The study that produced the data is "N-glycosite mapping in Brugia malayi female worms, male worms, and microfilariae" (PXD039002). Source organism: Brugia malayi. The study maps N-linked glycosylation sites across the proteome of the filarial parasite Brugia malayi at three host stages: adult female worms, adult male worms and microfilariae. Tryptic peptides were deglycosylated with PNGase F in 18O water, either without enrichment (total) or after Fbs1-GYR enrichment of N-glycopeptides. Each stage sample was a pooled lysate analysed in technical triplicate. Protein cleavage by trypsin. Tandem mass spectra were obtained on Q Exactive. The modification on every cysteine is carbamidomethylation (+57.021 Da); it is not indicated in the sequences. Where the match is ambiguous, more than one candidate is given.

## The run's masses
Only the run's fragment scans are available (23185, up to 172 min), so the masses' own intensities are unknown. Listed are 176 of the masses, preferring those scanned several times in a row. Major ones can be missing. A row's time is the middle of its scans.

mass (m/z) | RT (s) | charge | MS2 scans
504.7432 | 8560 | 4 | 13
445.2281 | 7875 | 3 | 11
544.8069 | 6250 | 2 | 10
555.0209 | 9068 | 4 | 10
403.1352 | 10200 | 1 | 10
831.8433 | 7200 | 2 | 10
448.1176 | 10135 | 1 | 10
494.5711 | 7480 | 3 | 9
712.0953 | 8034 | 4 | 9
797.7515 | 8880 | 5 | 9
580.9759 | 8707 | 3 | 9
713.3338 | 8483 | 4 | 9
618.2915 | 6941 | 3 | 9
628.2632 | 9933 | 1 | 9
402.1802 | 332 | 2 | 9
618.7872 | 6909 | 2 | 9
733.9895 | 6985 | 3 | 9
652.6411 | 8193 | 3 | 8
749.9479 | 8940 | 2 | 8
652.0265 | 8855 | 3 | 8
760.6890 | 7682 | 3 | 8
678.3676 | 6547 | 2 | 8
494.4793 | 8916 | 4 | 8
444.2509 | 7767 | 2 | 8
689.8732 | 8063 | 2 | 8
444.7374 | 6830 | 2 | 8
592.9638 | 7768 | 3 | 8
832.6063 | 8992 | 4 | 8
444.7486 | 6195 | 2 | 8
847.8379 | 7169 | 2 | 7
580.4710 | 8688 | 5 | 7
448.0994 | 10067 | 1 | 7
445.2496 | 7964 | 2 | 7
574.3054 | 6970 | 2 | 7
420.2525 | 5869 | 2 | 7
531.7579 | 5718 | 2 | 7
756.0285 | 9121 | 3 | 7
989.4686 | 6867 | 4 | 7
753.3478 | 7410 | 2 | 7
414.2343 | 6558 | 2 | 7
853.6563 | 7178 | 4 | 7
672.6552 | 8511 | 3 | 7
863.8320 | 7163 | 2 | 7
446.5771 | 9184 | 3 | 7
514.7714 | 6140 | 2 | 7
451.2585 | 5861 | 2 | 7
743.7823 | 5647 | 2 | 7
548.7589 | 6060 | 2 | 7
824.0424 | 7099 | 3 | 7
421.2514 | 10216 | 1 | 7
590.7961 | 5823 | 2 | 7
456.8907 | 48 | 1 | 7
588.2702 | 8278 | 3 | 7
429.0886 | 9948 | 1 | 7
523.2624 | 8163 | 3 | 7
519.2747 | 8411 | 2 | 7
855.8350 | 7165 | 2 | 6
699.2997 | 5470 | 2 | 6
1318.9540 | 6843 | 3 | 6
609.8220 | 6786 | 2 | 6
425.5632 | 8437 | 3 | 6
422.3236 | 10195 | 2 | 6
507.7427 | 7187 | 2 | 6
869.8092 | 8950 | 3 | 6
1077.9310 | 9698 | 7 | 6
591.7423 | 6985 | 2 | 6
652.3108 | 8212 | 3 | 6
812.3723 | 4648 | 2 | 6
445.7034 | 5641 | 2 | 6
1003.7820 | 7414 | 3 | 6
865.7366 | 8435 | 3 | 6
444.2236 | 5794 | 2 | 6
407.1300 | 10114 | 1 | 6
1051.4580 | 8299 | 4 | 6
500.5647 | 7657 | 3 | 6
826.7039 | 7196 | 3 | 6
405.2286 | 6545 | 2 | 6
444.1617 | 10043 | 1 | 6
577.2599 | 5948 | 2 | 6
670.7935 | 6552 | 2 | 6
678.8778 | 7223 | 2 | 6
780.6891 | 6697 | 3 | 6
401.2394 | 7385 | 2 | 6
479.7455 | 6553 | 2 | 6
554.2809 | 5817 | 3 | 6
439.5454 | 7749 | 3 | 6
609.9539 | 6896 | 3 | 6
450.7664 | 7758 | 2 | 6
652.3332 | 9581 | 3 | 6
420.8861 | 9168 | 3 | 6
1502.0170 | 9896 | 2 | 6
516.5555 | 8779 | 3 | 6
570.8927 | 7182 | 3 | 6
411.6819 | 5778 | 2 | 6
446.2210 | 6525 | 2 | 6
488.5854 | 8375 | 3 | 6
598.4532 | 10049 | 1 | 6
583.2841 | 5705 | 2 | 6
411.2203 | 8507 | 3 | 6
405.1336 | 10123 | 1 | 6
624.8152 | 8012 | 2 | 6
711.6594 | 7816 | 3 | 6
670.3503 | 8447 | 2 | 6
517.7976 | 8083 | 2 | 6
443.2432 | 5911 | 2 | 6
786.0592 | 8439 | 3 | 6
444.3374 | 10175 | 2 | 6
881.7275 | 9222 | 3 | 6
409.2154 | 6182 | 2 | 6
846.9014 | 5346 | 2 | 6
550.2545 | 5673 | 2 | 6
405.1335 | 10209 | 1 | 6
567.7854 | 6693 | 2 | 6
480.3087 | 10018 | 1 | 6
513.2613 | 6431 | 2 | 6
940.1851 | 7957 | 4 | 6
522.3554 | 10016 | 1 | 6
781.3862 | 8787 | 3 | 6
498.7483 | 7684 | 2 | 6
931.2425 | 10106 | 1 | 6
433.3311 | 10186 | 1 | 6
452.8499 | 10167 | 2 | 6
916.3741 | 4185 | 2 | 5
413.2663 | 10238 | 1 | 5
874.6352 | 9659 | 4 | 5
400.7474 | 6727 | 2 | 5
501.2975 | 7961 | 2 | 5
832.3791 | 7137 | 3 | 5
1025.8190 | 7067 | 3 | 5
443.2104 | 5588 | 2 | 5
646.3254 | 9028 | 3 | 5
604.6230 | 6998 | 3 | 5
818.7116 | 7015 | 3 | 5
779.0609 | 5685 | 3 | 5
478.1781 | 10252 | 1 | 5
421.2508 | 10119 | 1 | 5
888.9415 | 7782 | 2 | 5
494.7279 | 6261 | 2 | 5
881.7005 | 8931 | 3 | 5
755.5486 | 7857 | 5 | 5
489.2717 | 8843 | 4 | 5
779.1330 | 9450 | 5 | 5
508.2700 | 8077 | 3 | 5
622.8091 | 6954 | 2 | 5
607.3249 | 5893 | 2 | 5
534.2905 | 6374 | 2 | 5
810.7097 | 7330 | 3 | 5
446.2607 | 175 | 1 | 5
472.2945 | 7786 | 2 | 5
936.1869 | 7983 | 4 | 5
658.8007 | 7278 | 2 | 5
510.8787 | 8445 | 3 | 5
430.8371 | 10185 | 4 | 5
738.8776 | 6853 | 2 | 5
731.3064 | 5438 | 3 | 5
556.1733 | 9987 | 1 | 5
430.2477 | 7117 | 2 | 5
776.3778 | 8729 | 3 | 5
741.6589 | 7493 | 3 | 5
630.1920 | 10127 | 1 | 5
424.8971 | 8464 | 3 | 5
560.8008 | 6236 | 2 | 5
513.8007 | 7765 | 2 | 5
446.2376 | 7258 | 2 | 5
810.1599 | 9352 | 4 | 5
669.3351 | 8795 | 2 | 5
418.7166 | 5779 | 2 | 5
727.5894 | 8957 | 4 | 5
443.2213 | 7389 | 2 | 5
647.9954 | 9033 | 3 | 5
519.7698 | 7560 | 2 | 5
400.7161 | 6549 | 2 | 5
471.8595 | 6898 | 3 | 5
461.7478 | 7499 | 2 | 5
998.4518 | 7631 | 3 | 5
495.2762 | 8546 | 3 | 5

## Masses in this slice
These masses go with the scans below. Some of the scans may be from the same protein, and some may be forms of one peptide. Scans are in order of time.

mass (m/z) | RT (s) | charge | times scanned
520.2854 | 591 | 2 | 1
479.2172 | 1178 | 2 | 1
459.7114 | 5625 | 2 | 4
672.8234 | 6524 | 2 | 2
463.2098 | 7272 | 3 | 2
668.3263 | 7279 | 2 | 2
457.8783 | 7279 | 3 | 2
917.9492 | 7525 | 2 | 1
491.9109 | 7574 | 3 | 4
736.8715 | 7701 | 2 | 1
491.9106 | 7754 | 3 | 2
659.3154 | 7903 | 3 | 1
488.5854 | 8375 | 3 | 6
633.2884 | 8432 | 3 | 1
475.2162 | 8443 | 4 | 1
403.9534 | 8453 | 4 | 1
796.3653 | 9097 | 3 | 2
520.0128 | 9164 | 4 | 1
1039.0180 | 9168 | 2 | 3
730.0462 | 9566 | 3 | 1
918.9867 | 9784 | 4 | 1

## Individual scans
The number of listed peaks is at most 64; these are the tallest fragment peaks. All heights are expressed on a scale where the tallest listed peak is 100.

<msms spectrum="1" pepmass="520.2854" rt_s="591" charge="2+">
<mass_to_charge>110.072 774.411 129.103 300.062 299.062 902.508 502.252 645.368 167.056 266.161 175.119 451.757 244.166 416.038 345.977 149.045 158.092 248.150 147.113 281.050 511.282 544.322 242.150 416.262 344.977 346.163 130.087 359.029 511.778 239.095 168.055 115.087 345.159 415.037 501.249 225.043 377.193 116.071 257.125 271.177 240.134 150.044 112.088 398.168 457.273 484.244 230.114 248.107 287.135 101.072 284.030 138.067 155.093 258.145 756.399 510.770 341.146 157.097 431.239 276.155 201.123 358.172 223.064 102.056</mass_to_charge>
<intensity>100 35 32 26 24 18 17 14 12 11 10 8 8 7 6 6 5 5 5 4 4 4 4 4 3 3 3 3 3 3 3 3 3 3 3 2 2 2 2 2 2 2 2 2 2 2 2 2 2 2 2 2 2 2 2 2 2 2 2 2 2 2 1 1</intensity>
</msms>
Ions assigned:
- y1 +R, 175.119
- y4 +GAL, 416.262
- y5 +Q, 544.322
- y6 +T, 645.368
- y7 +E, 774.411
- y8 +K, 902.508
- y8^2+, 451.757
- b2 +HK, 266.161
- y1-NH3, 158.092
- y2-NH3, 271.177
- y7-H2O, 756.399
- b2-H2O, 248.150
- b3-H2O, 377.193
- precursor-H2O^2+, 511.282
- precursor-NH3^2+, 511.778
- internal TQ, 230.114
- internal KE-H2O, 240.134
- internal GAL, 242.150
- internal QGA, 257.125
- internal KE, 258.145
- internal TQG, 287.135
- internal TQGA, 358.172
- imm. Q, 101.072
- imm. E, 102.056
- imm. H, 110.072
- imm. R-NH3, 112.088
Best match: HKETQGALR
Probability: 99%
From: Paramyosin (Q01202)

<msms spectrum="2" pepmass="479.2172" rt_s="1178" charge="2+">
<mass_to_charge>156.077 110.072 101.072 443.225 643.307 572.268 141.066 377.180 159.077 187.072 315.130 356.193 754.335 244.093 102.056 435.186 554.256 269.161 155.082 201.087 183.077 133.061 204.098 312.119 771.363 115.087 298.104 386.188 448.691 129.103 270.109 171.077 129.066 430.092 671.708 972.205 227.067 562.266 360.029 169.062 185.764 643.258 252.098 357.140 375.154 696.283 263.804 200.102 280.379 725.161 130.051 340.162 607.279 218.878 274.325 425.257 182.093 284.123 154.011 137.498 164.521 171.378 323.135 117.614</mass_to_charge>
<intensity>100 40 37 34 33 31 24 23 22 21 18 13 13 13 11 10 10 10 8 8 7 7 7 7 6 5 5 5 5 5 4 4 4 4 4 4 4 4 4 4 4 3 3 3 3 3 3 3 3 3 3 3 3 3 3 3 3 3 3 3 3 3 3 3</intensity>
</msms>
Ions assigned:
- y1 +H, 156.077
- y2 +L, 269.161
- y3 +S, 356.193
- y4 +S, 443.225
- y5 +E, 572.268
- y6 +A, 643.307
- y7 +Q, 771.363
- y7^2+, 386.188
- b2 +AD, 187.072
- b3 +Q, 315.130
- y5-H2O, 554.256
- y7-NH3, 754.335
- y7-H2O^2+, 377.180
- y8-NH3^2+, 435.186
- b2-H2O, 169.062
- b3-NH3, 298.104
- a2, 159.077
- internal AE-H2O, 183.077
- internal QA, 200.102
- internal AE, 201.087
- internal DQ, 244.093
- internal AESS, 375.154
- imm. Q, 101.072
- imm. E, 102.056
- imm. H, 110.072
Best match: ADQAESSLH
Probability: 99%
From: Paramyosin (Q01202)

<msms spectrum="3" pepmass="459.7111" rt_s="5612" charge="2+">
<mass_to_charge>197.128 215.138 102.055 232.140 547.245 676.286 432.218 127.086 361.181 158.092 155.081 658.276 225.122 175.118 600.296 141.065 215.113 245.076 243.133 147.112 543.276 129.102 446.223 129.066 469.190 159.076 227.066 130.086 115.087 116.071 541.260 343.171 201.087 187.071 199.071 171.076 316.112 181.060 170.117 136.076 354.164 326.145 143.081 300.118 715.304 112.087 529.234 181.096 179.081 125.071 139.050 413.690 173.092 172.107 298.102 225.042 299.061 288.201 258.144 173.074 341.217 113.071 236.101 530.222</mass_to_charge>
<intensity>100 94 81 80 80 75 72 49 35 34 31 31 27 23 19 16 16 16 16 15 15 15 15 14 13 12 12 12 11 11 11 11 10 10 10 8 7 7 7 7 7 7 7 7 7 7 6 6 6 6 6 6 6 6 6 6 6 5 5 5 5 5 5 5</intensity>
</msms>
Ions assigned:
- y1 +R, 175.118
- y2 +G, 232.140
- y3 +E, 361.181
- y4 +A, 432.218
- y5 +D, 547.245
- y6 +E, 676.286
- b2 +EL, 243.133
- y1-NH3, 158.092
- y2-NH3, 215.113
- y3-H2O, 343.171
- y5-H2O, 529.234
- y5-NH3, 530.222
- y6-H2O, 658.276
- b2-H2O, 225.122
- b3-H2O, 354.164
- b4-H2O, 469.190
- a1, 102.055
- a2, 215.138
- internal DA-CO, 159.076
- internal AE-CO, 173.092
- internal DA, 187.071
- internal AE, 201.087
- internal ED-H2O, 227.066
- internal ED, 245.076
- internal EDA-H2O, 298.102
- internal EDA, 316.112
- imm. R-NH3, 112.087
Best match: ELEDAEGR
Probability: 99%
From: Paramyosin (Q01202)

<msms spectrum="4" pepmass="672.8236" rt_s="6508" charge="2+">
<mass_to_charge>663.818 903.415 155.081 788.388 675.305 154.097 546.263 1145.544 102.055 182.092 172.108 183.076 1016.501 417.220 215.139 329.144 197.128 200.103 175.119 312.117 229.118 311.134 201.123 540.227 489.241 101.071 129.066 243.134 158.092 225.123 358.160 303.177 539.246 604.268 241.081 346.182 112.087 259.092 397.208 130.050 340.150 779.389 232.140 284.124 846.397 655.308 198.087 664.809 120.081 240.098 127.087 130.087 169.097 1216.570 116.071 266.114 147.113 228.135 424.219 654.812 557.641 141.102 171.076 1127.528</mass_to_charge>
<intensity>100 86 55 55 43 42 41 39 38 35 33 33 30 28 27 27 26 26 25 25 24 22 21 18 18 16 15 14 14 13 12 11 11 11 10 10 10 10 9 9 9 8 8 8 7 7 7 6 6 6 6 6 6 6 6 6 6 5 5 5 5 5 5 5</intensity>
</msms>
Ions assigned:
- y1 +R, 175.119
- y2 +G, 232.140
- y3 +N, 346.182
- y4 +A, 417.220
- y5 +E, 546.263
- y6 +E, 675.305
- y7 +L, 788.388
- y8 +D, 903.415
- y9 +I, 1016.501
- y10 +E, 1145.544
- y11 +A, 1216.570
- b2 +QA, 200.103
- b3 +E, 329.144
- y1-NH3, 158.092
- y10-H2O, 1127.528
- b2-H2O, 182.092
- b2-NH3, 183.076
- b3-H2O, 311.134
- b3-NH3, 312.117
- b4-H2O, 424.219
- b5-H2O, 539.246
- b5-NH3, 540.227
- a1, 101.071
- a2, 172.108
- precursor-H2O^2+, 663.818
- internal ID-CO, 201.123
- internal EI-CO, 215.139
- internal EI-H2O, 225.123
- internal ID, 229.118
- internal EE-H2O, 241.081
- internal EI, 243.134
- internal EE, 259.092
- internal EID-H2O, 340.150
- internal EID, 358.160
- imm. E, 102.055
- imm. R-NH3, 112.087
Best match: QAEIDLEEANGR
Probability: 99%
From: Paramyosin (Q01202)

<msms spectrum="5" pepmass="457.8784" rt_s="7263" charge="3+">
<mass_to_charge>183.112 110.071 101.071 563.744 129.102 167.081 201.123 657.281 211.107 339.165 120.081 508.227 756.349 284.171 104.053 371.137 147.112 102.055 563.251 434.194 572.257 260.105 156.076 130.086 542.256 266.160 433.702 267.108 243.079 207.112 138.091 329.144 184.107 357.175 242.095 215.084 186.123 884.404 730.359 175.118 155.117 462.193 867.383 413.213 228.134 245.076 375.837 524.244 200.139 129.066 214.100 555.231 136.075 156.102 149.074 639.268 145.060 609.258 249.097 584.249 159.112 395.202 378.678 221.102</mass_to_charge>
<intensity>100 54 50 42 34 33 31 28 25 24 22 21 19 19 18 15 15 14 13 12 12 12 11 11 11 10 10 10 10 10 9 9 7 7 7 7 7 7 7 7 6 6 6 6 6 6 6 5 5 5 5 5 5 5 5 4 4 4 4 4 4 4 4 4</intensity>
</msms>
Ions assigned:
- y1 +K, 147.112
- y2 +H, 284.171
- y3 +E, 413.213
- y3^2+, 207.112
- y4 +E, 542.256
- y5 +D, 657.281
- y5^2+, 329.144
- y6 +V, 756.349
- y6^2+, 378.678
- y7 +Q, 884.404
- y8^2+ +M, 508.227
- y9^2+ +Q, 572.257
- b3 +EVQ, 357.175
- y1-H2O, 129.102
- y1-NH3, 130.086
- y2-H2O, 266.160
- y3-H2O, 395.202
- y4-H2O, 524.244
- y5-H2O, 639.268
- y7-NH3, 867.383
- y7-H2O^2+, 433.702
- y7-NH3^2+, 434.194
- y9-H2O^2+, 563.251
- y9-NH3^2+, 563.744
- b2-H2O, 211.107
- b3-H2O, 339.165
- a1, 102.055
- a2, 201.123
- internal VQ-CO, 200.139
- internal VQ, 228.134
- internal DE, 245.076
- internal EH-H2O, 249.097
- internal QM, 260.105
- internal EH, 267.108
- imm. Q, 101.071
- imm. M, 104.053
- imm. H, 110.071
Best match: EVQMQVDEEHK
Probability: 99%
From: Paramyosin (Q01202)

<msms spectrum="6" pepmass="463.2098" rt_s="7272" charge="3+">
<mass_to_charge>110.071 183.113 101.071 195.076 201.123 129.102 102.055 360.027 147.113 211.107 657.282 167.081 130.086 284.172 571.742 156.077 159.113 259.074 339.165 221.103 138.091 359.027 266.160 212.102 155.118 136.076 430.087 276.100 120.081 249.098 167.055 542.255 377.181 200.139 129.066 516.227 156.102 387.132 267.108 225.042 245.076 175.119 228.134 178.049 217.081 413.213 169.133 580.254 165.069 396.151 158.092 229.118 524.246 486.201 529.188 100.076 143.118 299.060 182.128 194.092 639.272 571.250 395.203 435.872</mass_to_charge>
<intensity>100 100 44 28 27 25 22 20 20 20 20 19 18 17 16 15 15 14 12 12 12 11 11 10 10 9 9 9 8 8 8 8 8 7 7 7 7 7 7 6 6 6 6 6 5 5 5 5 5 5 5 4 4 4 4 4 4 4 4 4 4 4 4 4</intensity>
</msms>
Against scan 5, the neutral mass is about 15.99 Da heavier. Recurring here: scan 5's y1, y2, y3, y4 and y5. Moved by the same mass, divided by the ion's charge: scan 5's y8^2+ to 516.227, y9^2+ to 580.254.
Ions assigned:
- y1 +K, 147.113
- y2 +H, 284.172
- y3 +E, 413.213
- y4 +E, 542.255
- y5 +D, 657.282
- y8^2+ +M[+15.9949]QV, 516.227
- y9^2+ +Q, 580.254
- b2 +EV, 229.118
- y1-H2O, 129.102
- y1-NH3, 130.086
- y2-H2O, 266.160
- y3-H2O, 395.203
- y4-H2O, 524.246
- y5-H2O, 639.272
- y9-H2O^2+, 571.250
- y9-NH3^2+, 571.742
- b2-H2O, 211.107
- b3-H2O, 339.165
- b4-H2O, 486.201
- a1, 102.055
- a2, 201.123
- internal EEH, 396.151
- imm. Q, 101.071
- imm. H, 110.071
Best match: EVQM[+15.9949]QVDEEHK
Probability: 99%
From: Paramyosin (Q01202)

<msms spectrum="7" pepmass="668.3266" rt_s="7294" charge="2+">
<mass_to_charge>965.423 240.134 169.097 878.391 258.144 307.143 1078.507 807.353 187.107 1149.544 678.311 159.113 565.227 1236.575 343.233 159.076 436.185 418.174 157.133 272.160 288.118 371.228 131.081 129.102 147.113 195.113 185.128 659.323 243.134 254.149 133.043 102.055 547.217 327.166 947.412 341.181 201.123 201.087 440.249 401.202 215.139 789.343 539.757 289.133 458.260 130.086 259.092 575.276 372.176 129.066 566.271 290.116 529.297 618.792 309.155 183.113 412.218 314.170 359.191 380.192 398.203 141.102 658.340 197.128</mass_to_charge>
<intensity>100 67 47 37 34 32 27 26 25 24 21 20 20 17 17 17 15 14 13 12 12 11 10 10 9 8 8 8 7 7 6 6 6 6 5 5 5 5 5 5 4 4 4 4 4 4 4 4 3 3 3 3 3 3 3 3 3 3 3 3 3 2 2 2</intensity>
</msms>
Ions assigned:
- y1 +K, 147.113
- y2 +C, 307.143
- y3 +E, 436.185
- y4 +E, 565.227
- y5 +L, 678.311
- y6 +E, 807.353
- y7 +A, 878.391
- y8 +S, 965.423
- y9 +L, 1078.507
- y9^2+, 539.757
- y10 +A, 1149.544
- y10^2+, 575.276
- y11 +S, 1236.575
- y11^2+, 618.792
- b2 +VS, 187.107
- b3 +A, 258.144
- b4 +L, 371.228
- b5 +S, 458.260
- b6 +A, 529.297
- b7 +E, 658.340
- y1-H2O, 129.102
- y1-NH3, 130.086
- y2-H2O, 289.133
- y2-NH3, 290.116
- y3-H2O, 418.174
- y4-H2O, 547.217
- y6-H2O, 789.343
- y8-H2O, 947.412
- y10-H2O^2+, 566.271
- b2-H2O, 169.097
- b3-H2O, 240.134
- b5-H2O, 440.249
- a2, 159.113
- a4, 343.233
- precursor-H2O^2+, 659.323
- internal SA-CO, 131.081
- internal AL-CO, 157.133
- internal SA, 159.076
- internal LS-H2O, 183.113
- internal AL, 185.128
- internal AE, 201.087
- internal LS, 201.123
- internal EL-CO, 215.139
- internal EL, 243.134
- internal SAL-H2O, 254.149
- internal EE, 259.092
- internal SAL, 272.160
- internal SAE, 288.118
- internal AEL, 314.170
- internal SALS, 359.191
- internal ELE, 372.176
- internal LSAE, 401.202
- imm. E, 102.055
- imm. C(cam), 133.043
Best match: VSALSAELEECK
Probability: 99%
From: Paramyosin (Q01202)

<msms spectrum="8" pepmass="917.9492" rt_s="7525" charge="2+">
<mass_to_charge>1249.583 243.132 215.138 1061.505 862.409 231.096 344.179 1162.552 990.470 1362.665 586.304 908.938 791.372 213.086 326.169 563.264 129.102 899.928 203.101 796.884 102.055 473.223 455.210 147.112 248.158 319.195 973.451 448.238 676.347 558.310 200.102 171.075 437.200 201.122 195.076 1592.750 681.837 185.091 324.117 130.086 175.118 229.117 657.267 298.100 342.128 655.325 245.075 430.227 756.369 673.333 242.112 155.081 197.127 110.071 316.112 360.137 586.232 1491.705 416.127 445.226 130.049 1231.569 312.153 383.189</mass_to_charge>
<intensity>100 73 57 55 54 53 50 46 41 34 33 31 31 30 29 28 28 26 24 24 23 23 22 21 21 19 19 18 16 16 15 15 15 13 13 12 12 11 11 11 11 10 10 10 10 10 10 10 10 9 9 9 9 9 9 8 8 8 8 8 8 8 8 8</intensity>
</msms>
Ions assigned:
- y1 +K, 147.112
- y2 +T, 248.158
- y3 +A, 319.195
- y4 +E, 448.238
- y5 +D, 563.264
- y6 +L, 676.347
- y7 +D, 791.372
- y8 +A, 862.409
- y9 +Q, 990.470
- y10 +A, 1061.505
- y11 +T, 1162.552
- y12 +S, 1249.583
- y13 +L, 1362.665
- y13^2+, 681.837
- y14 +E, 1491.705
- y15 +T, 1592.750
- y15^2+, 796.884
- b2 +LE, 243.132
- b3 +T, 344.179
- b4 +E, 473.223
- b5 +L, 586.304
- b6 +S, 673.333
- y1-H2O, 129.102
- y1-NH3, 130.086
- y4-H2O, 430.227
- y12-H2O, 1231.569
- b3-H2O, 326.169
- b4-H2O, 455.210
- b6-H2O, 655.325
- b7-H2O, 756.369
- a2, 215.138
- a4, 445.226
- a5, 558.310
- precursor-H2O^2+, 908.938
- internal AQ, 200.102
- internal LS, 201.122
- internal ET-CO, 203.101
- internal ET-H2O, 213.086
- internal DL, 229.117
- internal ET, 231.096
- internal DE, 245.075
- internal DEA-H2O, 298.100
- internal DEA, 316.112
- internal ETE-H2O, 342.128
- internal ETE, 360.137
- imm. E, 102.055
Best match: LETELSTAQADLDEATK
Probability: 99%
From: Paramyosin (Q01202)

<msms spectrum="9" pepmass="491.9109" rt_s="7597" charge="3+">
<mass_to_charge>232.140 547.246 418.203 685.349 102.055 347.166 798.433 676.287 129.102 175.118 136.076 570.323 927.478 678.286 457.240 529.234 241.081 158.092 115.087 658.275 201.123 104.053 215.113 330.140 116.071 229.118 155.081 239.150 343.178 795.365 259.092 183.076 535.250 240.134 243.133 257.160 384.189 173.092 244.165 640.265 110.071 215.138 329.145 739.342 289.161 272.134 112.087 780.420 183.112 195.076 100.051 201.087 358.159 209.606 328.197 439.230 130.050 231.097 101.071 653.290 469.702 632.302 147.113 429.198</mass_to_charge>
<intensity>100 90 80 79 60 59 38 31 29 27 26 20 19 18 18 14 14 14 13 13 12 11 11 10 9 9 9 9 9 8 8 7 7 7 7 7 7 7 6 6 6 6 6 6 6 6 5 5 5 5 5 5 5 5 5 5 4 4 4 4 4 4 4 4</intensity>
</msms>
Ions assigned:
- y1 +R, 175.118
- y2 +G, 232.140
- y3 +N[+0.9840], 347.166
- y4 +A, 418.203
- y4^2+, 209.606
- y5 +E, 547.246
- y6 +E, 676.287
- b2 +KQ, 257.160
- b3 +A, 328.197
- b4 +E, 457.240
- b5 +I, 570.323
- b6 +D, 685.349
- b6^2+, 343.178
- b7 +L, 798.433
- b8 +E, 927.478
- y1-NH3, 158.092
- y2-NH3, 215.113
- y3-NH3, 330.140
- y5-H2O, 529.234
- y6-H2O, 658.275
- b2-H2O, 239.150
- b2-NH3, 240.134
- b4-H2O, 439.230
- b7-H2O, 780.420
- internal AE-CO, 173.092
- internal AE-H2O, 183.076
- internal AE, 201.087
- internal ID-CO, 201.123
- internal EI-CO, 215.138
- internal ID, 229.118
- internal EE-CO, 231.097
- internal EE-H2O, 241.081
- internal EI, 243.133
- internal EE, 259.092
- internal QAE, 329.145
- internal EID, 358.159
- internal AEID, 429.198
- imm. Q, 101.071
- imm. E, 102.055
- imm. R-NH3, 112.087
Best match: KQAEIDLEEAN[+0.9840]GR
Probability: 99%
From: Paramyosin (Q01202)

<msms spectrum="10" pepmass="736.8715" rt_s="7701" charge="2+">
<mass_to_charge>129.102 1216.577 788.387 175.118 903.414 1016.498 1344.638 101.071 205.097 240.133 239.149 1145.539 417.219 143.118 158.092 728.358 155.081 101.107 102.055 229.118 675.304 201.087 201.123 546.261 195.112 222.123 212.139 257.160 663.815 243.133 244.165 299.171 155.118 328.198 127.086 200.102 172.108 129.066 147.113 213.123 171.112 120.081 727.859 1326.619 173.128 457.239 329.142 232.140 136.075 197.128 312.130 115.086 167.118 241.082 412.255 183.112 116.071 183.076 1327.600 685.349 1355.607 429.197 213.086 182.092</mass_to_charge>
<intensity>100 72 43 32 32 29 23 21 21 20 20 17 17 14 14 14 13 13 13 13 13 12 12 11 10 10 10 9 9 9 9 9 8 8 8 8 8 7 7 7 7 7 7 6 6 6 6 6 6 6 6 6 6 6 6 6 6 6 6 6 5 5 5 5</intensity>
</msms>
Against scan 9, the neutral mass is about 0.98 Da lighter. The peaks in common include that scan's b2, b3, b4, b6, y1 and y2. Shifted by that mass: that scan's y4 to 417.219, y5 to 546.261, y6 to 675.304.
Ions assigned:
- y1 +R, 175.118
- y2 +G, 232.140
- y4 +AN, 417.219
- y5 +E, 546.261
- y6 +E, 675.304
- y7 +L, 788.387
- y8 +D, 903.414
- y9 +I, 1016.498
- y10 +E, 1145.539
- y11 +A, 1216.577
- y12 +Q, 1344.638
- b2 +KQ, 257.160
- b3 +A, 328.198
- b4 +E, 457.239
- b6 +ID, 685.349
- y1-NH3, 158.092
- y12-H2O, 1326.619
- y12-NH3, 1327.600
- y12-H2O^2+, 663.815
- b2-H2O, 239.149
- b2-NH3, 240.133
- a1, 101.107
- precursor-H2O^2+, 727.859
- precursor-NH3^2+, 728.358
- internal QA-CO, 172.108
- internal AE-H2O, 183.076
- internal QA, 200.102
- internal AE, 201.087
- internal ID-CO, 201.123
- internal ID, 229.118
- internal EI, 243.133
- internal QAE, 329.142
- internal AEID, 429.197
- imm. Q, 101.071
- imm. E, 102.055
Best match: KQAEIDLEEANGR
Probability: 99%
From: Paramyosin (Q01202)

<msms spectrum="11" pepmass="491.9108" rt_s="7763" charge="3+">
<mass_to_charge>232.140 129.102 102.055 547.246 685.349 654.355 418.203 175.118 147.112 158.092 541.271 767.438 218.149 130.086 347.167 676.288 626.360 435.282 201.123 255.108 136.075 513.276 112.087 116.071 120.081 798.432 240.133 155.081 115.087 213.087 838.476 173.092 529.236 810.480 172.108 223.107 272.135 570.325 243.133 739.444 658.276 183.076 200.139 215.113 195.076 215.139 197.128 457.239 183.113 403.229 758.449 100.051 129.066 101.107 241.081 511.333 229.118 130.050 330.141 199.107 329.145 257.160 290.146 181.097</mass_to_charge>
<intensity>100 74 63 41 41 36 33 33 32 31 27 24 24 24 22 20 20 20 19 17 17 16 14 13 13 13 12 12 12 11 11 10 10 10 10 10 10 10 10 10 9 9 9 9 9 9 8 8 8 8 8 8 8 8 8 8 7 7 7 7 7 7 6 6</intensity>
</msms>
Same precursor as scan 9, but 3 min later. The peaks in common include that scan's b6, b7, y1, y2, y3, y4, y5 and y6.
Ions assigned:
- y1 +R, 175.118
- y2 +G, 232.140
- y3 +N[+0.9840], 347.167
- y4 +A, 418.203
- y5 +E, 547.246
- y6 +E, 676.288
- b2 +KQ, 257.160
- b4 +AE, 457.239
- b5 +I, 570.325
- b6 +D, 685.349
- b7 +L, 798.432
- y1-NH3, 158.092
- y2-NH3, 215.113
- y3-NH3, 330.141
- y5-H2O, 529.236
- y6-H2O, 658.276
- b2-NH3, 240.133
- b2-H2O^2+, 120.081
- a1, 101.107
- internal QAE, 329.145
- imm. E, 102.055
- imm. R-NH3, 112.087
Best match: KQAEIDLEEAN[+0.9840]GR
Probability: 99%
From: Paramyosin (Q01202)

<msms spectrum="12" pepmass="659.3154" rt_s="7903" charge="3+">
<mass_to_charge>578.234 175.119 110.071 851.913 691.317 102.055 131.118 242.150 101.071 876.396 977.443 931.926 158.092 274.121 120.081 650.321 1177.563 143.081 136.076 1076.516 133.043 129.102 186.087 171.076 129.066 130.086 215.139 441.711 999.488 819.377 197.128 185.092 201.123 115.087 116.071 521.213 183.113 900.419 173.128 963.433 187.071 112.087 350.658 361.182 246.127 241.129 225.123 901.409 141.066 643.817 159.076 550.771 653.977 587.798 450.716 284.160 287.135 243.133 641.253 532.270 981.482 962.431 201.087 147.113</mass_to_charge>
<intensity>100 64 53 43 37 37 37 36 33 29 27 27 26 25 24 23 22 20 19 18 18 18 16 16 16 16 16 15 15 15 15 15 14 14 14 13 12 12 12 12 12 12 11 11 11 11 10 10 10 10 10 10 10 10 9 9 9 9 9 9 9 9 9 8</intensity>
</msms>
Ions assigned:
- y1 +R, 175.119
- y3 +GE, 361.182
- y4 +C, 521.213
- y5 +G, 578.234
- y6 +L, 691.317
- y7 +Q, 819.377
- y8 +G, 876.396
- y9 +T, 977.443
- y10 +V, 1076.516
- y11 +T, 1177.563
- y16^2+, 851.913
- y17^2+ +C, 931.926
- b2 +IC, 274.121
- b6^2+, 350.658
- b8 +VT, 900.419
- b8^2+, 450.716
- b9 +V, 999.488
- b10^2+ +T, 550.771
- b17^2+, 901.409
- y1-NH3, 158.092
- y2-NH3, 287.135
- b8-H2O^2+, 441.711
- b9-H2O, 981.482
- a2, 246.127
- internal TG-H2O, 141.066
- internal TG, 159.076
- internal VT-CO, 173.128
- internal VT-H2O, 183.113
- internal GQ, 186.087
- internal GE, 187.071
- internal VT, 201.123
- internal QL, 242.150
- imm. Q, 101.071
- imm. E, 102.055
- imm. H, 110.071
- imm. R-NH3, 112.087
- imm. C(cam), 133.043
Best match: ICTTSHVTVTGQLGCGER
Probability: 99%
From: Transthyretin-like family protein (Bm829, A0A4E9F302)

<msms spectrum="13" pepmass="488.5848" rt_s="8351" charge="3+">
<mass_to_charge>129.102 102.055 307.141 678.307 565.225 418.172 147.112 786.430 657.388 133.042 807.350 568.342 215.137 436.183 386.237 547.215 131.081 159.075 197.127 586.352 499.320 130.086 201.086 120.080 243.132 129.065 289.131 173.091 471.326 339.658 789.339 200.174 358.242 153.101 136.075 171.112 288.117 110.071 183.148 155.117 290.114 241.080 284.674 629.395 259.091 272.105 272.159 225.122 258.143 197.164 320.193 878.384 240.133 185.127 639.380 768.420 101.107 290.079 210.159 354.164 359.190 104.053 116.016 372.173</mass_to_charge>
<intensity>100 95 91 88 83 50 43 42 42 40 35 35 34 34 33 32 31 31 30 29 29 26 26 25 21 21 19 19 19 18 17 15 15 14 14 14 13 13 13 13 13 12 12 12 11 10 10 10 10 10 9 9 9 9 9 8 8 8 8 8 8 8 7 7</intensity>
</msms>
Compared with scan 7, the neutral mass is about 128.09 Da heavier. Shared peaks include that scan's y1, y2, y3, y4, y5, y6 and y7. Moved by the same mass: that scan's b3 to 386.237 (b4 here), b4 to 499.320 (b5 here), b5 to 586.352 (b6 here), b6 to 657.388 (b7 here), b7 to 786.430 (b8 here).
Ions assigned:
- y1 +K, 147.112
- y2 +C, 307.141
- y3 +E, 436.183
- y4 +E, 565.225
- y5 +L, 678.307
- y5^2+, 339.658
- y6 +E, 807.350
- y7 +A, 878.384
- b4, 386.237
- b5 +L, 499.320
- b6 +S, 586.352
- b7 +A, 657.388
- b8 +E, 786.430
- y1-H2O, 129.102
- y1-NH3, 130.086
- y2-H2O, 289.131
- y2-NH3, 290.114
- y3-H2O, 418.172
- y4-H2O, 547.215
- y6-H2O, 789.339
- b2-H2O, 210.159
- b6-H2O, 568.342
- b6-H2O^2+, 284.674
- b7-H2O, 639.380
- b7-H2O^2+, 320.193
- b8-H2O, 768.420
- a1, 101.107
- a2, 200.174
- a4, 358.242
- a5, 471.326
- a7, 629.395
- internal SA-CO, 131.081
- internal SA, 159.075
- internal AE-CO, 173.091
- internal AL, 185.127
- internal AE, 201.086
- internal EL-CO, 215.137
- internal EL-H2O, 225.122
- internal VSA-H2O, 240.133
- internal EE-H2O, 241.080
- internal EL, 243.132
- internal VSA, 258.143
- internal EE, 259.091
- internal SAL, 272.159
- internal SAE, 288.117
- internal EC, 290.079
- internal ELE-H2O, 354.164
- internal SALS, 359.190
- internal ELE, 372.173
- imm. E, 102.055
- imm. C(cam), 133.042
Best match: KVSALSAELEECK
Probability: 99%
From: Paramyosin (Q01202)

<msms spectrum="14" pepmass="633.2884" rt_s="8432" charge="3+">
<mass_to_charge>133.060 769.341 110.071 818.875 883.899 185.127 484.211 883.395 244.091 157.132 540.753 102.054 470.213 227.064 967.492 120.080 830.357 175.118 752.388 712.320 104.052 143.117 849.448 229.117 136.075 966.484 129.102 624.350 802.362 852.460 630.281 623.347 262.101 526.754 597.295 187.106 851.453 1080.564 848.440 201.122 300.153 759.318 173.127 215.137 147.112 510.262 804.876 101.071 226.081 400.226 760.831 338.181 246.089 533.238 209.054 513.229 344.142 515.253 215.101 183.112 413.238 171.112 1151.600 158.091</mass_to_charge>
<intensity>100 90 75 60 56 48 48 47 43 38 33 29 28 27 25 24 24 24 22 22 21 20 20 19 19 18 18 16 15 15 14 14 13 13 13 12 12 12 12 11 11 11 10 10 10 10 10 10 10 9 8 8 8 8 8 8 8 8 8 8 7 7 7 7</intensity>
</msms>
Ions assigned:
- y1 +N, 133.060
- y2 +E, 262.101
- b3 +RKD, 400.226
- b4 +D, 515.253
- b5 +D, 630.281
- b6 +E, 759.318
- b7 +A, 830.357
- b8^2+ +H, 484.211
- b9^2+ +L, 540.753
- b10^2+ +I, 597.295
- b12^2+ +DD, 712.320
- b13^2+ +N, 769.341
- b14^2+ +V, 818.875
- b15^2+ +E, 883.395
- y2-H2O, 244.091
- y3-NH3, 344.142
- b13-NH3^2+, 760.831
- a7, 802.362
- internal ID-CO, 201.122
- internal ID, 229.117
- imm. E, 102.054
- imm. H, 110.071
- b15^2+ 13C, 883.899
Best match: RKDDDEAHLIDDNVEN
Probability: 99%
From: CD36 family protein (Bma-scav-3, A0A4E9F492)

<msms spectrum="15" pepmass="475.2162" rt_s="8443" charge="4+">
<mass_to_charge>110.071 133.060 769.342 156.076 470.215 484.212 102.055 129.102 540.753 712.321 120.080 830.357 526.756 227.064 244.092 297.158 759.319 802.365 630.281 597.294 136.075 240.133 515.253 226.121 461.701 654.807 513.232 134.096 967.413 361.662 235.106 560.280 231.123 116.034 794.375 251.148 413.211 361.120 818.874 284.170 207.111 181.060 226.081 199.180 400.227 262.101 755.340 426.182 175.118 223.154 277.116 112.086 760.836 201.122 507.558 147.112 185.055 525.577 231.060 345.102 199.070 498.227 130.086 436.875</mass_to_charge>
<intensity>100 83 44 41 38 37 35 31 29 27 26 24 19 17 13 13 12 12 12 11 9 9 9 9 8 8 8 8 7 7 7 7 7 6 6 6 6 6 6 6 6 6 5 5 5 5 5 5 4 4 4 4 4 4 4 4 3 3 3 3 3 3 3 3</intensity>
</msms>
Same neutral mass as scan 14, at another charge and at about the same time. Recurring here: scan 14's b8^2+, b9^2+, b10^2+, b12^2+, b13^2+, b14^2+, y1 and y2.
Ions assigned:
- y1 +N, 133.060
- y2 +E, 262.101
- b3 +RKD, 400.227
- b4 +D, 515.253
- b5 +D, 630.281
- b6 +E, 759.319
- b7 +A, 830.357
- b8 +H, 967.413
- b8^2+, 484.212
- b9^2+ +L, 540.753
- b10^2+ +I, 597.294
- b11^2+ +D, 654.807
- b11^3+, 436.875
- b12^2+ +D, 712.321
- b13^2+ +N, 769.342
- b13^3+, 513.232
- b14^2+ +V, 818.874
- y1-NH3, 116.034
- y2-H2O, 244.092
- b4-NH3, 498.227
- a7, 802.365
- internal HL-CO, 223.154
- internal DD, 231.060
- internal HL, 251.148
- internal DDN, 345.102
- imm. E, 102.055
- imm. H, 110.071
- imm. R-NH3, 112.086
Best match: RKDDDEAHLIDDNVEN
Probability: 99%
From: CD36 family protein (Bma-scav-3, A0A4E9F492)

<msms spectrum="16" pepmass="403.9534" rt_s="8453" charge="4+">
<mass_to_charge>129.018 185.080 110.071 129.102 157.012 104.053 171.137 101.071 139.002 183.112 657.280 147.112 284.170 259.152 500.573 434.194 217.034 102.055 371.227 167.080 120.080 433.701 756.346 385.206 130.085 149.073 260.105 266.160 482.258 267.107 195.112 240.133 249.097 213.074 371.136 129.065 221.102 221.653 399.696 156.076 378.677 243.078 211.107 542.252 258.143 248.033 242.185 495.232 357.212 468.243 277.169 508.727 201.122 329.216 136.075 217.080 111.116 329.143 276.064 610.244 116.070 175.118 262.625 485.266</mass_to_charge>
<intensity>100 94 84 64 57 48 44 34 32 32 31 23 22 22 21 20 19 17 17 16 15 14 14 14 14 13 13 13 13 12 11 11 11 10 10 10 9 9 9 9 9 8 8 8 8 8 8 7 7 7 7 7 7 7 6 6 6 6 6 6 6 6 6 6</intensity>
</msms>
Relative to scan 5, the neutral mass is about 241.17 Da heavier. Recurring here: scan 5's y1, y2, y4, y5, y5^2+, y6 and y6^2+.
Ions assigned:
- y1 +K, 147.112
- y2 +H, 284.170
- y4 +EE, 542.252
- y5 +D, 657.280
- y5^2+, 329.143
- y6 +V, 756.346
- y6^2+, 378.677
- y12^3+, 500.573
- b2 +IK, 242.185
- b3 +E, 371.227
- y1-H2O, 129.102
- y1-NH3, 130.085
- y2-H2O, 266.160
- y4-H2O^2+, 262.625
- y7-H2O^2+, 433.701
- y7-NH3^2+, 434.194
- precursor-NH3^4+, 399.696
- internal KEV, 357.212
- internal KEVQ, 485.266
- imm. Q, 101.071
- imm. E, 102.055
- imm. M, 104.053
- imm. H, 110.071
Best match: IKEVQMQVDEEHK
Probability: 90%
From: Paramyosin (Q01202)

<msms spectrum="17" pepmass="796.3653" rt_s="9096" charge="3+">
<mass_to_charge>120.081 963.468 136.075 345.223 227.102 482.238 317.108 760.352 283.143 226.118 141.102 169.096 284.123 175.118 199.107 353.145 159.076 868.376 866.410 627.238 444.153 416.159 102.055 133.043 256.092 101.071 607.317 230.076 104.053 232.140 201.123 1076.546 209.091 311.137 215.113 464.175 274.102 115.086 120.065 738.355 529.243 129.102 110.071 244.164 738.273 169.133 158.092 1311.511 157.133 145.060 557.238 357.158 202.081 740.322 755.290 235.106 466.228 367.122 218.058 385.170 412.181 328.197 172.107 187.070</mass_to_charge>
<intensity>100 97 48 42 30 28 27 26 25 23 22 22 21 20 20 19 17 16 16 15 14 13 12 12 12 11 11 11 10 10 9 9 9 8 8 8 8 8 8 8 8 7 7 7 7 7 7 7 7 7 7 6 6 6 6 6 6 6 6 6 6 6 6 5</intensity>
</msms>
Ions assigned:
- y1 +R, 175.118
- y2 +G, 232.140
- y3 +I, 345.223
- y5 +FD, 607.317
- y6 +M, 738.355
- y8 +AG, 866.410
- y9 +P, 963.468
- y9^2+, 482.238
- y10 +L, 1076.546
- y14^2+, 760.352
- b2 +YF, 311.137
- b5 +SND, 627.238
- b6 +I, 740.322
- b7 +Q, 868.376
- y1-NH3, 158.092
- y2-NH3, 215.113
- y3-NH3, 328.197
- a2, 283.143
- internal PA-CO, 141.102
- internal EG-CO, 159.076
- internal PA, 169.096
- internal EG, 187.070
- internal PE-CO, 199.107
- internal SN, 202.081
- internal PE-H2O, 209.091
- internal GC, 218.058
- internal QP, 226.118
- internal PE, 227.102
- internal ND, 230.076
- internal FS, 235.106
- internal PEG, 284.123
- internal SND, 317.108
- internal PAGM, 357.158
- internal QPEG, 412.181
- internal PEGC, 444.153
- internal FSND, 464.175
- internal PEGCL, 557.238
- imm. Q, 101.071
- imm. E, 102.055
- imm. M, 104.053
- imm. F, 120.081
- imm. C(cam), 133.043
- imm. Y, 136.075
Best match: YFSNDIQPEGCLPAGMFDIGR
Probability: 99%
From: CD36 family protein (Bma-scav-3, A0A4E9F492)

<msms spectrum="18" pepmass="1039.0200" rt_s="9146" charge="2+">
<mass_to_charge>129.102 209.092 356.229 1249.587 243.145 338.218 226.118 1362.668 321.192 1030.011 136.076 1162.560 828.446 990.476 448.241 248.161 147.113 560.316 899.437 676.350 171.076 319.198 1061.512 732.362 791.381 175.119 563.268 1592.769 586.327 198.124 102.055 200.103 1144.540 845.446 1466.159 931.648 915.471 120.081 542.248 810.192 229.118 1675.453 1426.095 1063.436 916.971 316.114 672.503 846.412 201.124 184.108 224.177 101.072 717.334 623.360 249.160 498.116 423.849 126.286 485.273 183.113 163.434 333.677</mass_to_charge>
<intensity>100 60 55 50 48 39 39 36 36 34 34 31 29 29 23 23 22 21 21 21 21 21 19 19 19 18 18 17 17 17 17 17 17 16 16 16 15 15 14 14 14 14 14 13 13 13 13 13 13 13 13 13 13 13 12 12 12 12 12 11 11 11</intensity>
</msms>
Against scan 8, this peptide measures about 242.14 Da heavier. Recurring here: scan 8's y6, y7, y9, y10, y11, y12, y13 and y15. Shifted by that mass: that scan's b2 to 485.273 (b4 here), b3 to 586.327 (b5 here), b5 to 828.446 (b7 here), b6 to 915.471 (b8 here).
Ions assigned:
- y1 +K, 147.113
- y2 +T, 248.161
- y3 +A, 319.198
- y4 +E, 448.241
- y5 +D, 563.268
- y6 +L, 676.350
- y7 +D, 791.381
- y9 +QA, 990.476
- y10 +A, 1061.512
- y11 +T, 1162.560
- y12 +S, 1249.587
- y13 +L, 1362.668
- y15 +TE, 1592.769
- b2 +NK, 243.145
- b3 +L, 356.229
- b4 +E, 485.273
- b5 +T, 586.327
- b7 +EL, 828.446
- b8 +S, 915.471
- y1-H2O, 129.102
- y11-H2O, 1144.540
- b2-NH3, 226.118
- b3-H2O, 338.218
- precursor-H2O^2+, 1030.011
- internal LS-H2O, 183.113
- internal AQ, 200.103
- internal LS, 201.124
- internal DL, 229.118
- internal DEA, 316.114
- imm. Q, 101.072
- imm. E, 102.055
Best match: NKLETELSTAQADLDEATK
Probability: 99%
From: Paramyosin (Q01202)

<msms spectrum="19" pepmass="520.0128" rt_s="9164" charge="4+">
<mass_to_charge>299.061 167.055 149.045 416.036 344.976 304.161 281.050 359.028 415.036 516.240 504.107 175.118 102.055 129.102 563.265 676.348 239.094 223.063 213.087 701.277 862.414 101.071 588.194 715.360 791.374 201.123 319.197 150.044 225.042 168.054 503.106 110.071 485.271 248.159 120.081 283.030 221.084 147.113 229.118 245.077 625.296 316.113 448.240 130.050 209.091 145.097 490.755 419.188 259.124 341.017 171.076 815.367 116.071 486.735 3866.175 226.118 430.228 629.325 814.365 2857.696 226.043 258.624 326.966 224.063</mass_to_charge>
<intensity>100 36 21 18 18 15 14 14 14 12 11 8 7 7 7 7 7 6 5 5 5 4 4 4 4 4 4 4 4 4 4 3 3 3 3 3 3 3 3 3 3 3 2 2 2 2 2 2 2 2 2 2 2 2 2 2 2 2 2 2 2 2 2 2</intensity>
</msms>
Same neutral mass as scan 18, in a different charge state and at about the same time. Shared peaks include scan 18's b4, y1, y2, y3, y4, y5, y6 and y7.
Ions assigned:
- y1 +K, 147.113
- y2 +T, 248.159
- y3 +A, 319.197
- y4 +E, 448.240
- y5 +D, 563.265
- y6 +L, 676.348
- y7 +D, 791.374
- y8 +A, 862.414
- y12^2+, 625.296
- b4, 485.271
- b6 +TE, 715.360
- y1-H2O, 129.102
- y2-NH3^2+, 116.071
- y4-H2O, 430.228
- y9-H2O^2+, 486.735
- b2-NH3, 226.118
- imm. Q, 101.071
- imm. E, 102.055
Best match: NKLETELSTAQADLDEATK
Probability: 90%
From: Paramyosin (Q01202)

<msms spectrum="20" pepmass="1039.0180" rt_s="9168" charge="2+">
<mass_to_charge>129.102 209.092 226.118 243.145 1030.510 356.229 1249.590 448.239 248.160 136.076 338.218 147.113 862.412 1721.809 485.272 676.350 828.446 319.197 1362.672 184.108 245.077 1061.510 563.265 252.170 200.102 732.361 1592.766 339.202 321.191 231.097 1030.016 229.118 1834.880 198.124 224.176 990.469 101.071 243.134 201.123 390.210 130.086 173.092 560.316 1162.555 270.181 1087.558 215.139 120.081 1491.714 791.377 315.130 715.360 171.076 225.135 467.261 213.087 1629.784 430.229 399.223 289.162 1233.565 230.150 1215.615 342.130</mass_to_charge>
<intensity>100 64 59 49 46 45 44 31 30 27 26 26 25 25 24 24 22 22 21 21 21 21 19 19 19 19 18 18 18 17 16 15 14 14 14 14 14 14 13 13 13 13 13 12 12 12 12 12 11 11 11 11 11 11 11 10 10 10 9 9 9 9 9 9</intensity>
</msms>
The same neutral mass as scan 19, in a different charge state and at about the same time. Recurring here: that scan's y1, y2, y3, y4, y5, y6, y7 and y8.
Ions assigned:
- y1 +K, 147.113
- y2 +T, 248.160
- y3 +A, 319.197
- y4 +E, 448.239
- y5 +D, 563.265
- y6 +L, 676.350
- y7 +D, 791.377
- y8 +A, 862.412
- y9 +Q, 990.469
- y10 +A, 1061.510
- y11 +T, 1162.555
- y12 +S, 1249.590
- y13 +L, 1362.672
- y14 +E, 1491.714
- y15 +T, 1592.766
- y16 +E, 1721.809
- y17 +L, 1834.880
- b2 +NK, 243.145
- b3 +L, 356.229
- b4 +E, 485.272
- b6 +TE, 715.360
- b7 +L, 828.446
- b10 +STA, 1087.558
- b11 +Q, 1215.615
- b15, 1629.784
- y1-H2O, 129.102
- y1-NH3, 130.086
- y2-H2O, 230.150
- y4-H2O, 430.229
- b2-H2O, 225.135
- b2-NH3, 226.118
- b3-H2O, 338.218
- b3-NH3, 339.202
- b4-H2O, 467.261
- precursor-H2O^2+, 1030.016
- precursor-NH3^2+, 1030.510
- internal TA, 173.092
- internal AQ, 200.102
- internal LS, 201.123
- internal ET-H2O, 213.087
- internal LE-CO, 215.139
- internal DL, 229.118
- internal ET, 231.097
- internal LE, 243.134
- internal DE, 245.077
- internal QAD, 315.130
- imm. Q, 101.071
Best match: NKLETELSTAQADLDEATK
Probability: 99%
From: Paramyosin (Q01202)

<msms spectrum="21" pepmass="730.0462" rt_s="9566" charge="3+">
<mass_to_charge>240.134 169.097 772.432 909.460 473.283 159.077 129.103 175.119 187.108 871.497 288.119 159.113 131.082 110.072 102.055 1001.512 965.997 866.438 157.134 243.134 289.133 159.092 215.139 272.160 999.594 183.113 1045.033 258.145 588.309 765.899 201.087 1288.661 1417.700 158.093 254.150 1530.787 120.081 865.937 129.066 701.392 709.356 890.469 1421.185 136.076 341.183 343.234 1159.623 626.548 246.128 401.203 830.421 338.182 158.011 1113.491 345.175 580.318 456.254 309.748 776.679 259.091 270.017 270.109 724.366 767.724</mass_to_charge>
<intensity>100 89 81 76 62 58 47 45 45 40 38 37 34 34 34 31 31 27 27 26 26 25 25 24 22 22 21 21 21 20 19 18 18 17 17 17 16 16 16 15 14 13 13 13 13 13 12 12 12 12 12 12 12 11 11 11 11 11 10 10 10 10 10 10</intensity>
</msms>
Compared with scan 7, the neutral mass is about 852.48 Da heavier. Shared peaks include scan 7's b2 and b3. Moved by the same mass: that scan's y1 to 999.594 (y9 here), y2 to 1159.623 (y10 here), y3 to 1288.661 (y11 here), y4 to 1417.700 (y12 here), y5 to 1530.787 (y13 here).
Ions assigned:
- y1 +R, 175.119
- y4 +NAI, 473.283
- y5 +D, 588.309
- y6 +L, 701.392
- y7 +A, 772.432
- y8 +V, 871.497
- y9 +K, 999.594
- y10 +C, 1159.623
- y10^2+, 580.318
- y11 +E, 1288.661
- y12 +E, 1417.700
- y12^2+, 709.356
- y13 +L, 1530.787
- y13^2+, 765.899
- y14^2+ +E, 830.421
- y15^2+ +A, 865.937
- y16^2+ +S, 909.460
- y17^2+ +L, 965.997
- y18^2+ +A, 1001.512
- y19^2+ +S, 1045.033
- b2 +VS, 187.108
- b3 +A, 258.145
- y1-NH3, 158.093
- y4-NH3, 456.254
- b2-H2O, 169.097
- b3-H2O, 240.134
- a2, 159.113
- precursor-NH3^3+, 724.366
- internal SA-CO, 131.082
- internal SA, 159.077
- internal AE, 201.087
- internal EL-CO, 215.139
- internal EL, 243.134
- internal SAL-H2O, 254.150
- internal EE, 259.091
- internal SAE-H2O, 270.109
- internal SAL, 272.160
- internal SAE, 288.119
- internal CK, 289.133
- internal LSAE, 401.203
- imm. E, 102.055
- y15^2+ 13C, 866.438
Best match: VSALSAELEECKVALDNAIR
Probability: 99%
From: Paramyosin (Q01202)

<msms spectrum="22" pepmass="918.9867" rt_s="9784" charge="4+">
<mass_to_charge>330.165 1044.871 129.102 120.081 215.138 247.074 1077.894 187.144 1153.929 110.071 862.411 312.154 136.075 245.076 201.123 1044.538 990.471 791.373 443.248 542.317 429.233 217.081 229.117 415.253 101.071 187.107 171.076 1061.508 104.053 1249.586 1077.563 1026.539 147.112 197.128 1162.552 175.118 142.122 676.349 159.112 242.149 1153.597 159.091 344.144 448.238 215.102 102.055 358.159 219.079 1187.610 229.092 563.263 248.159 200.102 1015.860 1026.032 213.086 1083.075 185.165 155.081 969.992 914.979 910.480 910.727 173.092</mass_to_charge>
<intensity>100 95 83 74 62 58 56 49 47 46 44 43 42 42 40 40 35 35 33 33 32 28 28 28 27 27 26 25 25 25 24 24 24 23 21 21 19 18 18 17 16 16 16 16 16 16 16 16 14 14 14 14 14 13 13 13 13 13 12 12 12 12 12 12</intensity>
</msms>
Against scan 18, this peptide measures about 1595.89 Da heavier. The peaks in common include scan 18's y4, y5, y6, y7, y9, y10, y11 and y12.
Ions assigned:
- y1 +K, 147.112
- y2 +T, 248.159
- y4 +EA, 448.238
- y5 +D, 563.263
- y6 +L, 676.349
- y7 +D, 791.373
- y8 +A, 862.411
- y9 +Q, 990.471
- y10 +A, 1061.508
- y11 +T, 1162.552
- y12 +S, 1249.586
- y29^3+, 1044.538
- y30^3+ +V, 1077.563
- y32^3+ +DL, 1153.597
- b2 +IT, 215.138
- b3 +D, 330.165
- b4 +L, 443.248
- b5 +V, 542.317
- y1-H2O, 129.102
- b2-H2O, 197.128
- b3-H2O, 312.154
- a2, 187.144
- a4, 415.253
- internal DLD, 344.144
- internal LDE, 358.159
- internal TDLV, 429.233
- imm. Q, 101.071
- imm. E, 102.055
- y29^3+ 13C, 1044.871
- y30^3+ 13C, 1077.894
- y32^3+ 13C, 1153.929
Best match: ITDLVSVNNNLTAIKNKLETELSTAQADLDEATK
Probability: 90%
From: Paramyosin (Q01202)

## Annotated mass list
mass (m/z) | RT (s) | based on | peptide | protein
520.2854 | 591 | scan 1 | HKETQGALR | Paramyosin (Q01202)
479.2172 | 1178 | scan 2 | ADQAESSLH | Paramyosin (Q01202)
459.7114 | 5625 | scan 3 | ELEDAEGR | Paramyosin (Q01202)
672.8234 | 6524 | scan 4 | QAEIDLEEANGR | Paramyosin (Q01202)
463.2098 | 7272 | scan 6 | EVQM[+15.9949]QVDEEHK | Paramyosin (Q01202)
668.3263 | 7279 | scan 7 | VSALSAELEECK | Paramyosin (Q01202)
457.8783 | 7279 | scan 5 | EVQMQVDEEHK | Paramyosin (Q01202)
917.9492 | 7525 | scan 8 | LETELSTAQADLDEATK | Paramyosin (Q01202)
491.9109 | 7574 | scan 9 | KQAEIDLEEAN[+0.9840]GR | Paramyosin (Q01202)
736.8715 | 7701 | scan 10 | KQAEIDLEEANGR | Paramyosin (Q01202)
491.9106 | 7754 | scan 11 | KQAEIDLEEAN[+0.9840]GR | Paramyosin (Q01202)
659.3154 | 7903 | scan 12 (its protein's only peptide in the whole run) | ICTTSHVTVTGQLGCGER | Bm829 (rests on one peptide)
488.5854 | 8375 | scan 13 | KVSALSAELEECK | Paramyosin (Q01202)
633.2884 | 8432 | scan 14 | RKDDDEAHLIDDNVEN | Bma-scav-3
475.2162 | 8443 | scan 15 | RKDDDEAHLIDDNVEN | Bma-scav-3
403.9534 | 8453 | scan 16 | IKEVQMQVDEEHK | Paramyosin (Q01202)
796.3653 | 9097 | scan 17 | YFSNDIQPEGCLPAGMFDIGR | Bma-scav-3
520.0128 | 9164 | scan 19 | NKLETELSTAQADLDEATK | Paramyosin (Q01202)
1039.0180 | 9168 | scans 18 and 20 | NKLETELSTAQADLDEATK | Paramyosin (Q01202)
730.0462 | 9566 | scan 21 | VSALSAELEECKVALDNAIR | Paramyosin (Q01202)
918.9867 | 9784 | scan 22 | ITDLVSVNNNLTAIKNKLETELSTAQADLDEATK | Paramyosin (Q01202)

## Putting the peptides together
- Scans 1, 2, 3, 4, 5, 6, 7, 8, 9, 10, 11, 13, 16, 18, 19, 20, 21 and 22: 13 peptides of Paramyosin (Q01202). These scans cover residues 610-630, 633-679, 765-773, 779-791 and 833-849 of its 880 residues.
- Scans 14, 15 and 17: 2 peptides of CD36 family protein (Bma-scav-3, A0A4E9F492). These scans cover residues 335-355 and 492-507 of its 507 residues.